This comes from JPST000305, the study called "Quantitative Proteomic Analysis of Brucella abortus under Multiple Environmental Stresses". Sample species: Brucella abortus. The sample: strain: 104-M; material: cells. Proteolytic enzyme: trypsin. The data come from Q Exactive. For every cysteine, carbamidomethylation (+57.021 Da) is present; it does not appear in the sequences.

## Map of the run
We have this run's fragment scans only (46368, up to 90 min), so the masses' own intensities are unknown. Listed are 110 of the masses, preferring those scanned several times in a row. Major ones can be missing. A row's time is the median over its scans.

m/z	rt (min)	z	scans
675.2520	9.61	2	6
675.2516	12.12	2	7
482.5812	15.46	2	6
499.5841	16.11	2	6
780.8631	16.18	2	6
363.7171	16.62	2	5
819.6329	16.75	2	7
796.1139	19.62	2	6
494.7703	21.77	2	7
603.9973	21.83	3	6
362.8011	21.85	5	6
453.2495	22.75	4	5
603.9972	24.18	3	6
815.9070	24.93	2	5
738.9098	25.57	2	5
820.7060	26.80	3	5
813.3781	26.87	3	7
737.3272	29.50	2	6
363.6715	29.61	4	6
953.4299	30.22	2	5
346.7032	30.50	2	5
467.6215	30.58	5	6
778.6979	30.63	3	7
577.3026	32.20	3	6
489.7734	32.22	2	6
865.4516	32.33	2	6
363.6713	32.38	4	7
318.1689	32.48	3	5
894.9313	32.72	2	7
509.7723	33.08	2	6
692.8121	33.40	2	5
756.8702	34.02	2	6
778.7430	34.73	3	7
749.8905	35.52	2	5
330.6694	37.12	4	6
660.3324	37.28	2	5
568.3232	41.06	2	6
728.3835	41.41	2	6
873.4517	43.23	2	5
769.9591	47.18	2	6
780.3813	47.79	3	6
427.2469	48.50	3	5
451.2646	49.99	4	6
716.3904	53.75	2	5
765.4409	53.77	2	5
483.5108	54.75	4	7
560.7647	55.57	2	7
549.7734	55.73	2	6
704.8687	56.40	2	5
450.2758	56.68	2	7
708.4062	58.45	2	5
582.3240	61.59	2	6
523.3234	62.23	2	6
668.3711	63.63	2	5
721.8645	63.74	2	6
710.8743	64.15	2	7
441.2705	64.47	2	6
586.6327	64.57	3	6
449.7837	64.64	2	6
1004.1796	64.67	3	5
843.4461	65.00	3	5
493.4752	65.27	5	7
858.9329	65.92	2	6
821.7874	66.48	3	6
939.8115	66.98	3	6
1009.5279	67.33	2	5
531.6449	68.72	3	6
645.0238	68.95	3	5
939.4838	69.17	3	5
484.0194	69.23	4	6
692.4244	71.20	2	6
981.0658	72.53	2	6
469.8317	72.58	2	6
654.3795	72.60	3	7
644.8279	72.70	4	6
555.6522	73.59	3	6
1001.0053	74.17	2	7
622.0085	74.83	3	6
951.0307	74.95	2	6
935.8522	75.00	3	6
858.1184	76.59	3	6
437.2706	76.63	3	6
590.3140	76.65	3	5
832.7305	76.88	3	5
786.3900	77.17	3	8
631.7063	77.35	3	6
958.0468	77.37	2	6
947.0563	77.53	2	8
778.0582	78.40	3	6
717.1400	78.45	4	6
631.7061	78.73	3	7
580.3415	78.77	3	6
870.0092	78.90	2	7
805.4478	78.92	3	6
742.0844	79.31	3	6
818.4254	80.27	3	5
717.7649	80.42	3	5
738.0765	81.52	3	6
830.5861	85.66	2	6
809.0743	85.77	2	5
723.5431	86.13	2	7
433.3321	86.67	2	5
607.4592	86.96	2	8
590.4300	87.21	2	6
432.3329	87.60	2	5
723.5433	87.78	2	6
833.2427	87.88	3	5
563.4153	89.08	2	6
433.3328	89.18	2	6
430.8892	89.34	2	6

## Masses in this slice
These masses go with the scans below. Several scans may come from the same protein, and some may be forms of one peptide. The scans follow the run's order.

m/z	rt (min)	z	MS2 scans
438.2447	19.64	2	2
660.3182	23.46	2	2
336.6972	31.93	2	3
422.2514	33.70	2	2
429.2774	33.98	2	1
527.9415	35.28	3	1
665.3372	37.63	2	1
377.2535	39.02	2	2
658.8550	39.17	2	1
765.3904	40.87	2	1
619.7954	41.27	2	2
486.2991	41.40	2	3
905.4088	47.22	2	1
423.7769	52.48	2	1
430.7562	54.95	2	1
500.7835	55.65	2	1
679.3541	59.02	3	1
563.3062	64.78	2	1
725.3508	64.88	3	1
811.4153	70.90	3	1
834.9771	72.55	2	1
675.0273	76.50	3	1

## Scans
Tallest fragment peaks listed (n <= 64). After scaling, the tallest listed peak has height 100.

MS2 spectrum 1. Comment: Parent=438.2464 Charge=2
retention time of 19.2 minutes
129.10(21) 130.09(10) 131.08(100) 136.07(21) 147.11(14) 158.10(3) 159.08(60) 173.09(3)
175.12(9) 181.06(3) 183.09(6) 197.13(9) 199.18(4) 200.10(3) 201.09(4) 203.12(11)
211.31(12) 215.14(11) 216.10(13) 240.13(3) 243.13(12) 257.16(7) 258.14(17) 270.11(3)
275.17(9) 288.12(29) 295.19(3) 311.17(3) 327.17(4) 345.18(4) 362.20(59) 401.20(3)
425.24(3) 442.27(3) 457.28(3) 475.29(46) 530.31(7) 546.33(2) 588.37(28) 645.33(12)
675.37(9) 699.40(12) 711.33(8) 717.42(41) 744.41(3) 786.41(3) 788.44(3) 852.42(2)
Assigned peaks: y1 +K = 147.11, y2 +Q = 275.17, y3 +S = 362.20, y4 +I = 475.29, y5 +I = 588.37, y6 +E = 717.42, y7 +A = 788.44, b2 +SA = 159.08, b3 +E = 288.12, b4 +I = 401.20, y1-18 = 129.10, y1-17 = 130.09, y2-18 = 257.16, y2-17 = 258.14, y3-17 = 345.18, y6-18 = 699.40, b3-18 = 270.11, a2 = 131.08, AE-28 internal = 173.09, AE internal = 201.09, EI-28 internal = 215.14, SQ internal = 216.10, EI internal = 243.13, IISQ internal = 442.27
Possible sequences:
* SAEIISQK (very high, 99%)
From: Cytosol aminopeptidase family protein (BruAb1_2154, Q57A85)

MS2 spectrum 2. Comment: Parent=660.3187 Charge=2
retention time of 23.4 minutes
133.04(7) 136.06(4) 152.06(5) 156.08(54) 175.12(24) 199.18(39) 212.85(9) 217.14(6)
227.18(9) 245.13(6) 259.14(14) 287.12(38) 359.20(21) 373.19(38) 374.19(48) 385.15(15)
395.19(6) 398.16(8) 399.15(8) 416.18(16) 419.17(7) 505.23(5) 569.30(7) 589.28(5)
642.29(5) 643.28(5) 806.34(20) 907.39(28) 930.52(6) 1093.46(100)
Assigned peaks: y1 +R = 175.12, y3 +PS = 359.20, y7 = 806.34, y8 +T = 907.39, y10 +GE = 1093.46, b2 +II = 227.18, a2 = 199.18, immonium C(cam) = 133.04
Possible sequences:
* IIGETGCTEPSR (high, 90%)
From: Serine acetyltransferase (cysE, Q57CN1)

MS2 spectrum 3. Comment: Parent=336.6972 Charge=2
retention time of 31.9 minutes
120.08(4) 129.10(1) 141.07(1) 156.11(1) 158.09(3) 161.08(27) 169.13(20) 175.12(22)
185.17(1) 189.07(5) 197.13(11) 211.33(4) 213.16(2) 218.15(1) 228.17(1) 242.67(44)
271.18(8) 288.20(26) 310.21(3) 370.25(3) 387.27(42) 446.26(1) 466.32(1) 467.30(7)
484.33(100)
Assigned peaks: no ion series assigned
Possible sequences: unidentified

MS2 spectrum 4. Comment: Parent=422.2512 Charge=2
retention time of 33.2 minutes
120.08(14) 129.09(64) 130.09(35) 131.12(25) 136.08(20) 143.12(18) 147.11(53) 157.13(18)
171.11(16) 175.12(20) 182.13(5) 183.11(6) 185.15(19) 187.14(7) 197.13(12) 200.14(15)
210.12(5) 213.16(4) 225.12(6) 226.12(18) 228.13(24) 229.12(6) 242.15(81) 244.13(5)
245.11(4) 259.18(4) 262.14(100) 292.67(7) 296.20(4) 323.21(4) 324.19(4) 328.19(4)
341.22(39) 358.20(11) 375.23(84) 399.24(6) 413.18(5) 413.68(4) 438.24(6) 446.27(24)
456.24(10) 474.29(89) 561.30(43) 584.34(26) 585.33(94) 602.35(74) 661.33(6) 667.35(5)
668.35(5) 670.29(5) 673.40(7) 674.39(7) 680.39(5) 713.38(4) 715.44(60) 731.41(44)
Assigned peaks: y1 +K = 147.11, y2 +D = 262.14, y3 +I = 375.23, y4 +V = 474.29, y5 +Q = 602.35, y6 +L = 715.44, b3 +GAL = 242.15, y1-17 = 130.09, y2-18 = 244.13, y2-17 = 245.11, y3-17 = 358.20, y5-18 = 584.34, y5-17 = 585.33, y5-18^2 = 292.67, QV-28 internal = 200.14, VI internal = 213.16, QV internal = 228.13, ID internal = 229.12, VID internal = 328.19, LQV internal = 341.22
Possible sequences:
* GALQVIDK (very high, 99%)
From: Urease accessory protein UreF 2 (ureF2, Q57CE6)

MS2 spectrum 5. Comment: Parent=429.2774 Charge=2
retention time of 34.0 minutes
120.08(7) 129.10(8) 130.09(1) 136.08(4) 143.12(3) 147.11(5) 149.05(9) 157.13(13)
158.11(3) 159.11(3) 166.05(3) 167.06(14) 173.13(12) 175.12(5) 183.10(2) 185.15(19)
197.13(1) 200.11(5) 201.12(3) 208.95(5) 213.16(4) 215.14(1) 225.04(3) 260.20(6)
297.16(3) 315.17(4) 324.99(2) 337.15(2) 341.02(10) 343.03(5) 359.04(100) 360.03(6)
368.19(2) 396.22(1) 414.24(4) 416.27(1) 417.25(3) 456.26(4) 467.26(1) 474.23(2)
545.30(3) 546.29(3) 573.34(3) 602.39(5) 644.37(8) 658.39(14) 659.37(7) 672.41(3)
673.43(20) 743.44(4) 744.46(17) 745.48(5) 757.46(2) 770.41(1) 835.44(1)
Assigned peaks: y1 +K = 147.11, y2 +L = 260.20, y6 = 602.39, y7 +A = 673.43, y8 +A = 744.46, y1-18 = 129.10, y1-17 = 130.09, a2 = 157.13
Possible sequences:
* IAAGSVVLK (high, 90%)
From: Serine acetyltransferase (cysE, Q57CN1)

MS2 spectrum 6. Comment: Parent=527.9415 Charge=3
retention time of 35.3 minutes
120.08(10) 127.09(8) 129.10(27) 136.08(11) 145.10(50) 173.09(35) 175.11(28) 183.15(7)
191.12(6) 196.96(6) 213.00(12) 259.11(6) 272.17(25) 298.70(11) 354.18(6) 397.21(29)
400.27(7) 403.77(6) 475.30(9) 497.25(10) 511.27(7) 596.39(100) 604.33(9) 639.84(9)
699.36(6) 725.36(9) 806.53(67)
Assigned peaks: y2 +PR = 272.17, y3 +K = 400.27, y5 +PV = 596.39, y5^2 = 298.70, y7 +PL = 806.53, y7^2 = 403.77, y11^2 = 604.33, y12^2 +A = 639.84, b2 +TA = 173.09, a2 = 145.10
Possible sequences:
* TAMAGNDDPLPVKPR (very high, 99%)
From: Uncharacterized protein (BruAb1_1651, Q57BL3)

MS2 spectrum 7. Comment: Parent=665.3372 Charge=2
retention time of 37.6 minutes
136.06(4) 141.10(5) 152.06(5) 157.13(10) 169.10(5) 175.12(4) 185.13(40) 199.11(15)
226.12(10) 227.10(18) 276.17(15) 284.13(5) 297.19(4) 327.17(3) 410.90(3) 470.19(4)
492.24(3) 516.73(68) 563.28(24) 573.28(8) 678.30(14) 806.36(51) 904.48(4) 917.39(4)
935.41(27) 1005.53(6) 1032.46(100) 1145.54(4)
Assigned peaks: y1 +R = 175.12, y2 +T = 276.17, y4 +SE = 492.24, y5 +A = 563.28, y6 +D = 678.30, y8 +GA = 806.36, y9 +E = 935.41, y10 +P = 1032.46, y10^2 = 516.73, b2 +LA = 185.13, a2 = 157.13, PE-28 internal = 199.11, PE internal = 227.10, PEG internal = 284.13, PEGAD internal = 470.19
Possible sequences:
* LALPEGADASETR (very high, 99%)
From: Cytosol aminopeptidase family protein (BruAb1_2154, Q57A85)

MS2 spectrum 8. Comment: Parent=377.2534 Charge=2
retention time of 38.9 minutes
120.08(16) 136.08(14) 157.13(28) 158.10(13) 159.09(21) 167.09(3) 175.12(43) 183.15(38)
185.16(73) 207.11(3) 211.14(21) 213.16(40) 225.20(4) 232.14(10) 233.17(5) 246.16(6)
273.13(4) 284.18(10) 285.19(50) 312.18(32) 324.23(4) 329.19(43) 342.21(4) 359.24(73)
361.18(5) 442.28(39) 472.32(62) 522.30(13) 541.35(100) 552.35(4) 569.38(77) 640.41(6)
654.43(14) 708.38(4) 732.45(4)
Assigned peaks: y1 +R = 175.12, y2 +G = 232.14, y3 +P = 329.19, y4 +L = 442.28, y5 +V = 541.35, y6 +L = 654.43, b2 +VL = 213.16
Possible sequences:
* VLVLPGR (very high, 99%)
From: Cytosol aminopeptidase family protein (BruAb1_2154, Q57A85)
Probably co-isolated: LAPLLAR, 2+, precursor 377.25. Ions: y2 = 246.16, y3 = 359.24, y4 = 472.32, y5 = 569.38, y6 = 640.41

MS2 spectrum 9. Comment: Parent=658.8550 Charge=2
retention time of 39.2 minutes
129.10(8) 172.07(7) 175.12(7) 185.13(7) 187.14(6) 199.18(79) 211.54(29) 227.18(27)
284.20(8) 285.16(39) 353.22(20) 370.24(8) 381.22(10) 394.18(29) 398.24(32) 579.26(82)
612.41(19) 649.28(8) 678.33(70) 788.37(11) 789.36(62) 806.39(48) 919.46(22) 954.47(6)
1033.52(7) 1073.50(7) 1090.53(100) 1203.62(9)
Assigned peaks: y3 +CSK = 394.18, y5 +GQ = 579.26, y6 +V = 678.33, y7 +Q = 806.39, y8 +I = 919.46, y9 +N = 1033.52, y10 +G = 1090.53, y11 +L = 1203.62, b2 +IL = 227.18, b3 +G = 284.20, b4 +N = 398.24, y1-18 = 129.10, y7-18 = 788.37, y7-17 = 789.36, y10-17 = 1073.50, b4-17 = 381.22, a2 = 199.18, a4 = 370.24, GN internal = 172.07, LGN internal = 285.16
Possible sequences:
* ILGNIQVGQCSK (very high, 99%)
From: Serine acetyltransferase (cysE, Q57CN1)

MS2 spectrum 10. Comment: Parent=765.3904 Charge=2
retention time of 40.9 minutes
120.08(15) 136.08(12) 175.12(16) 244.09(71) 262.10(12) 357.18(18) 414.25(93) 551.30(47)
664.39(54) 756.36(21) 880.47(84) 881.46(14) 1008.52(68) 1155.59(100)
Assigned peaks: y1 +R = 175.12, y4 +PAA = 414.25, y5 +H = 551.30, y6 +I = 664.39, y8 +TD = 880.47, y9 +Q = 1008.52, y10 +F = 1155.59, b3 +SSS = 262.10, b3-18 = 244.09, b4-18 = 357.18, immonium F = 120.08
Possible sequences:
* SSSIFQTDIHPAAR (very high, 99%)
From: Serine acetyltransferase (cysE, Q57CN1)

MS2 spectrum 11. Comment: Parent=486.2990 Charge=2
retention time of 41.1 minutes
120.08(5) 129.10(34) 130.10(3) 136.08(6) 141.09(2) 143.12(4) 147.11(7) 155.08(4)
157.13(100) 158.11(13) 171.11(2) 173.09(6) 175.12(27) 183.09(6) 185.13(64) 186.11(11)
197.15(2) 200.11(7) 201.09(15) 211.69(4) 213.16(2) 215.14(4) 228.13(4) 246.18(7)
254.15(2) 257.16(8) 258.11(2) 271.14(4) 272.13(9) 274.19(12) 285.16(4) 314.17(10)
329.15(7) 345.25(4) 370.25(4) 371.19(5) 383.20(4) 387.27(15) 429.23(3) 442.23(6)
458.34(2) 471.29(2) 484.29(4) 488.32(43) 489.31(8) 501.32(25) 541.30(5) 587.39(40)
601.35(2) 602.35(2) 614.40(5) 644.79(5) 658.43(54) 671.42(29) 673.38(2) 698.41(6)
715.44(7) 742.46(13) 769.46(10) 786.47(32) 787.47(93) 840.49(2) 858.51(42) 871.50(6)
Assigned peaks: y1 +R = 175.12, y2 +V = 274.19, y3 +L = 387.27, y4 +T = 488.32, y5 +V = 587.39, y6 +A = 658.43, y7 +E = 787.47, y8 +A = 858.51, b2 +LA = 185.13, b3 +E = 314.17, b7 = 698.41, y2-17 = 257.16, y3-17 = 370.25, y4-17 = 471.29, y7-18 = 769.46, y8-18 = 840.49, a2 = 157.13, AV-28 internal = 143.12, AV internal = 171.11, LV internal = 213.16, TL internal = 215.14, AEAV internal = 371.19
Possible sequences:
* LAEAVTLVR (very high, 99%)
From: Cytosol aminopeptidase family protein (BruAb1_2154, Q57A85)
Probably co-isolated: GVNADQEAGINIVR, 3+, precursor 485.92. Ions: b3 = 271.14, y4 = 501.32, y5 = 614.40, y6 = 671.42, y7 = 742.46, y8 = 871.50

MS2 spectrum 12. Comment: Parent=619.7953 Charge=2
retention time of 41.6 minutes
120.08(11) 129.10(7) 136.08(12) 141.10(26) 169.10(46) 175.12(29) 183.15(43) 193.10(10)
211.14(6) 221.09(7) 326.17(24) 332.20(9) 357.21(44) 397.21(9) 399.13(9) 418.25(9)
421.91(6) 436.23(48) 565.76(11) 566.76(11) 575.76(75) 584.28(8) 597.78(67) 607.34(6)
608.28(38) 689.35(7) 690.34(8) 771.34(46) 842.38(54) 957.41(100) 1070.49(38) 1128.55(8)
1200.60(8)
Assigned peaks: no ion series assigned
Possible sequences: none found

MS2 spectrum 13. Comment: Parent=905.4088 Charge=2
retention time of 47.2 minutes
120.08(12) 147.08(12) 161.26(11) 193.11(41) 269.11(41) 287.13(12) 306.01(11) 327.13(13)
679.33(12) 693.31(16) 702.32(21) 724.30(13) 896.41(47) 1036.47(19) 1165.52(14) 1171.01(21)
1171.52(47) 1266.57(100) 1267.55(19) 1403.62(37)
Assigned peaks: no ion series assigned
Possible sequences: not identified

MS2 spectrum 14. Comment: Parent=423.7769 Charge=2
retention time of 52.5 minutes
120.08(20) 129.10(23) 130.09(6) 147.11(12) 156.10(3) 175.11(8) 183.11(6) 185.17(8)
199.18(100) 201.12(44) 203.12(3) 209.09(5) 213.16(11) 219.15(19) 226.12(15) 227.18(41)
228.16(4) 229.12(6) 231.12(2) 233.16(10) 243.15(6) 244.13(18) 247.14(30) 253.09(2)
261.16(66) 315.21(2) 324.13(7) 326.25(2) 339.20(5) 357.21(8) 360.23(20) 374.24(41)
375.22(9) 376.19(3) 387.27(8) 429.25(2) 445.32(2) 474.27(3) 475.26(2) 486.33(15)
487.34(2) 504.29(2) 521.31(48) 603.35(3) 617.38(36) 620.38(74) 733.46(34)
Assigned peaks: y1 +K = 147.11, y6 = 733.46, b2 +IF = 261.16, b3 +L = 374.24, y1-18 = 129.10, y1-17 = 130.09, y3-17 = 357.21, b2-18 = 243.15, a2 = 233.16, FLV internal = 360.23, immonium F = 120.08
Possible sequences:
* IFLVVQK (very low, 35%)
From: SAM (And some other nucleotide) binding motif (BAB1_1473, Q2YM30), if the peptide is right

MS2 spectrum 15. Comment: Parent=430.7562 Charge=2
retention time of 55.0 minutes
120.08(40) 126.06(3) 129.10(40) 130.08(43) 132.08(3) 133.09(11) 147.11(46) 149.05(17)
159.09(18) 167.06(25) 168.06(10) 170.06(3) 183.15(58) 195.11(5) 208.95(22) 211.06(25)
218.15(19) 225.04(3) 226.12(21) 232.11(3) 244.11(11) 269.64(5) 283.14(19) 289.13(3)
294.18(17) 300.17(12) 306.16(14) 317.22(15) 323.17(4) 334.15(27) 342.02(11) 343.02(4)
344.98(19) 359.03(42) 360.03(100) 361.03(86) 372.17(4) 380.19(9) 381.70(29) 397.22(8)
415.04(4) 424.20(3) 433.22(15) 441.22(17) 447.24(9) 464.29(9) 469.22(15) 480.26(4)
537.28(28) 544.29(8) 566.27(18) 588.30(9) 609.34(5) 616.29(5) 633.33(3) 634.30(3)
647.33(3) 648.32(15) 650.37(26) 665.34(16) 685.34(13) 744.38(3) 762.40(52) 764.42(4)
Assigned peaks: y1 +K = 147.11, y2 +A = 218.15, y3 +V = 317.22, y4 +F = 464.29, y5 +W = 650.37, b3 +PIW = 397.22, b4 +F = 544.29, y1-18 = 129.10, y1-17 = 130.08, a2 = 183.15, WFV internal = 433.22, IWF internal = 447.24, immonium F = 120.08, immonium W = 159.09
Possible sequences:
* PIWFVAK (high, 95%)
From: Cytosol aminopeptidase family protein (BruAb1_2154, Q57A85)

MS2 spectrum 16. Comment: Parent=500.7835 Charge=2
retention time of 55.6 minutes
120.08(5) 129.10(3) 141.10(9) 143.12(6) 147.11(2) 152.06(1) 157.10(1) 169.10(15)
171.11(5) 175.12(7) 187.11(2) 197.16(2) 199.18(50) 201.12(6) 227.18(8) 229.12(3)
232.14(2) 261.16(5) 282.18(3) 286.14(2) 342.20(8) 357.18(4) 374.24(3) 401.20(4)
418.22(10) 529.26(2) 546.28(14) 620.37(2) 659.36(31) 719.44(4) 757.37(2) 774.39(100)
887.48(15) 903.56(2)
Assigned peaks: y1 +R = 175.12, y2 +G = 232.14, y3 +W = 418.22, y4 +Q = 546.28, y5 +L = 659.36, y6 +D = 774.39, y7 +I = 887.48, b2 +LI = 227.18, b3 +D = 342.20, y3-17 = 401.20, y4-17 = 529.26, y6-17 = 757.37, a2 = 199.18, ID-28 internal = 201.12, ID internal = 229.12, DLQ internal = 357.18
Possible sequences:
* LIDLQWGR (very high, 99%)
From: Cytosol aminopeptidase family protein (BruAb1_2154, Q57A85)

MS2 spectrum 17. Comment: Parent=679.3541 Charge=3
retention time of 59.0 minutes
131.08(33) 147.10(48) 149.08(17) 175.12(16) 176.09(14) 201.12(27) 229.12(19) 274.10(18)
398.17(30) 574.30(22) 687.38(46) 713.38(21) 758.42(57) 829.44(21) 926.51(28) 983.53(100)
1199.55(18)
Assigned peaks: y1 +R = 175.12, y5 = 574.30, y6 +L = 687.38, y7 +A = 758.42, y9 +PA = 926.51, y10 +G = 983.53, b2 +DL = 229.12, a2 = 201.12, PAND internal = 398.17
Possible sequences:
* DLINTPANDVGPAALEQAAR (high, 90%)
From: Cytosol aminopeptidase family protein (BruAb1_2154, Q57A85)

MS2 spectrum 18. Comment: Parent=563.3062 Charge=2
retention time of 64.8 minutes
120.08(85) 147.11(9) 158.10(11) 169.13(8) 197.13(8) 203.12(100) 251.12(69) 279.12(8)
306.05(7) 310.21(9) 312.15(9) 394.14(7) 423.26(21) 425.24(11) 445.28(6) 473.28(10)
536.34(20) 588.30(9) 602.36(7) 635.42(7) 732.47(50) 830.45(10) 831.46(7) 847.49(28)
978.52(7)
Assigned peaks: y1 +K = 147.11, y3 +YL = 423.26, y4 +L = 536.34, y5 +V = 635.42, y6 +P = 732.47, y7 +D = 847.49, y8 +M = 978.52, b2 +FM = 279.12, b3 +D = 394.14, a2 = 251.12, PV-28 internal = 169.13, PV internal = 197.13, PVL internal = 310.21, DPV internal = 312.15, DPVL internal = 425.24, PVLY internal = 473.28, immonium F = 120.08
Possible sequences:
* FMDPVLYLK (very high, 99%)
From: Serine acetyltransferase (cysE, Q57CN1)

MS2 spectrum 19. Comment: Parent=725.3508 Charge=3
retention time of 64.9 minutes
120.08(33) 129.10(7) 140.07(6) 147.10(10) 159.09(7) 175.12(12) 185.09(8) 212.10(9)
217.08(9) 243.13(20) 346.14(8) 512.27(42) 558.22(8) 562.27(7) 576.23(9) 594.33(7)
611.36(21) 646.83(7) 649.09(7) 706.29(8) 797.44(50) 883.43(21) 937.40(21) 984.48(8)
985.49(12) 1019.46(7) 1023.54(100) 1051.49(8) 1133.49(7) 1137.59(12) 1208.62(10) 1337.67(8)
Assigned peaks: y1 +R = 175.12, y5 = 611.36, y6 +W = 797.44, y8 +PE = 1023.54, y8^2 = 512.27, y9 +N = 1137.59, y10 +A = 1208.62, y11 +E = 1337.67, y5-17 = 594.33, b2-18 = 212.10, b5-17 = 576.23, b6-18 = 706.29, b9-18 = 1019.46, b10-18 = 1133.49, DT internal = 217.08, LE internal = 243.13, immonium F = 120.08, immonium W = 159.09
Possible sequences:
* QTFDTMLEANPEWSHVLR (high, 90%)
From: Serine acetyltransferase (cysE, Q57CN1)

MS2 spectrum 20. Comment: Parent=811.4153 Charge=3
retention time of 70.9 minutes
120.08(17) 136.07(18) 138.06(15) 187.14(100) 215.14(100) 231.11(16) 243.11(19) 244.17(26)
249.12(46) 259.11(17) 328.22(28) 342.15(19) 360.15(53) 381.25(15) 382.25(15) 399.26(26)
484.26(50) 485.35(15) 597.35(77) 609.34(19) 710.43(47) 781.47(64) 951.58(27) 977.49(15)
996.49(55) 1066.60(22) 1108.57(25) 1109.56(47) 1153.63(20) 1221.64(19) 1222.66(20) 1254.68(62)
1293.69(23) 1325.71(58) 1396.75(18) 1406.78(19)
Assigned peaks: y4 = 484.26, y5 +L = 597.35, y6 +L = 710.43, y7 +A = 781.47, y9 +GI = 951.58, y10 +D = 1066.60, y11 +S = 1153.63, y12 +T = 1254.68, y13 +A = 1325.71, y14 +A = 1396.75, b2-18 = 259.11, b3-18 = 360.15, a2 = 249.12, TL-28 internal = 187.14, TL internal = 215.14, NQ internal = 243.11, LLT internal = 328.22, ALLT internal = 399.26, immonium F = 120.08
Possible sequences:
* EFTLTAMNQAATSDGIALLTAHR (high, 90%)
From: Urease accessory protein UreF 2 (ureF2, Q57CE6)

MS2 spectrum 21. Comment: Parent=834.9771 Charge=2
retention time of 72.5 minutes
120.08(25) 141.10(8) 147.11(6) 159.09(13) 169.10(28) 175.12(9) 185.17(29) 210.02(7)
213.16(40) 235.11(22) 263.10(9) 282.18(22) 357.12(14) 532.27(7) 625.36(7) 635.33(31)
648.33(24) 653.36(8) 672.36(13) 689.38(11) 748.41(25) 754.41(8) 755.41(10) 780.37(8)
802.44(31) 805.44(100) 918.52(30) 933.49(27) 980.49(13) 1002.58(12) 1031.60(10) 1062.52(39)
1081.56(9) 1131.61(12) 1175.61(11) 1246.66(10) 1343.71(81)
Assigned peaks: y1 +R = 175.12, y6 = 635.33, y7 +I = 748.41, y9 +NA = 933.49, y10 +E = 1062.52, y11 +I = 1175.61, y12 +A = 1246.66, y13 +P = 1343.71, y13^2 = 672.36, b2 +VL = 213.16, a2 = 185.17, PA-28 internal = 141.10, PA internal = 169.10, IPA internal = 282.18, immonium F = 120.08
Possible sequences:
* VLIPAIENAIAGNAFR (very high, 99%)
From: Cytosol aminopeptidase family protein (BruAb1_2154, Q57A85)

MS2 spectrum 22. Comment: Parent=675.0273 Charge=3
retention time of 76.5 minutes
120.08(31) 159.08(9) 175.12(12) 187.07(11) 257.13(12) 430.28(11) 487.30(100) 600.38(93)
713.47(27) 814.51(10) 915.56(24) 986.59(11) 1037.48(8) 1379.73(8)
Assigned peaks: y1 +R = 175.12, y4 +AAL = 430.28, y5 +G = 487.30, y6 +L = 600.38, y7 +I = 713.47, y8 +T = 814.51, y9 +T = 915.56, y10 +A = 986.59, b2 +DA = 187.07, b10 = 1037.48, a2 = 159.08, QQ internal = 257.13, immonium F = 120.08
Possible sequences:
* DAFGAQQYGVATTILGAALR (high, 90%)
From: Urease accessory protein UreF 2 (ureF2, Q57CE6)

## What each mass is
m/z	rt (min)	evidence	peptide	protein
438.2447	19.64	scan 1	SAEIISQK	Cytosol aminopeptidase family protein (Q57A85)
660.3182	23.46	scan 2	IIGETGCTEPSR	cysE
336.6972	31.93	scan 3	not assigned	-
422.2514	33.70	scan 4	GALQVIDK	ureF2
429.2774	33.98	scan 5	IAAGSVVLK	cysE
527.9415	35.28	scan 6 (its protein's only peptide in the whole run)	TAMAGNDDPLPVKPR	Uncharacterized protein (Q57BL3) (rests on one peptide)
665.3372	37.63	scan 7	LALPEGADASETR	Cytosol aminopeptidase family protein (Q57A85)
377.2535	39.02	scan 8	VLVLPGR	Cytosol aminopeptidase family protein (Q57A85)
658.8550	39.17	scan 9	ILGNIQVGQCSK	cysE
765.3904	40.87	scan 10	SSSIFQTDIHPAAR	cysE
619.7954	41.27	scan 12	not assigned	-
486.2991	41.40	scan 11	LAEAVTLVR	Cytosol aminopeptidase family protein (Q57A85)
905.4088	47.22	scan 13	not assigned	-
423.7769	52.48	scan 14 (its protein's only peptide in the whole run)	IFLVVQK (only a guess)	SAM (And some other nucleotide) binding motif (Q2YM30), if the peptide is right (rests on one peptide)
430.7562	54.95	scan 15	PIWFVAK	Cytosol aminopeptidase family protein (Q57A85)
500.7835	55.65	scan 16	LIDLQWGR	Cytosol aminopeptidase family protein (Q57A85)
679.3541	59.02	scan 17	DLINTPANDVGPAALEQAAR	Cytosol aminopeptidase family protein (Q57A85)
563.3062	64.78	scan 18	FMDPVLYLK	cysE
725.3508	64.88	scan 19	QTFDTMLEANPEWSHVLR	cysE
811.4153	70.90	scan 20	EFTLTAMNQAATSDGIALLTAHR	ureF2
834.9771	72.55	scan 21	VLIPAIENAIAGNAFR	Cytosol aminopeptidase family protein (Q57A85)
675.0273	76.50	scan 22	DAFGAQQYGVATTILGAALR	ureF2

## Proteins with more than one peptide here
- Scans 1, 7, 8, 11, 15, 16, 17 and 21: 8 peptides of Cytosol aminopeptidase family protein (BruAb1_2154, Q57A85). These scans cover residues 2-9, 15-21, 49-55, 127-139, 141-169, 208-215 and 274-289 of its 460 residues.
- Scans 2, 5, 9, 10, 18 and 19: 6 peptides of Serine acetyltransferase (cysE, Q57CN1). These scans cover residues 77-94, 110-118, 148-161, 220-240 and 255-266 of its 276 residues.
- Scans 4, 20 and 22: 3 peptides of Urease accessory protein UreF 2 (ureF2, Q57CE6). These scans cover residues 60-82, 90-97 and 165-184 of its 243 residues.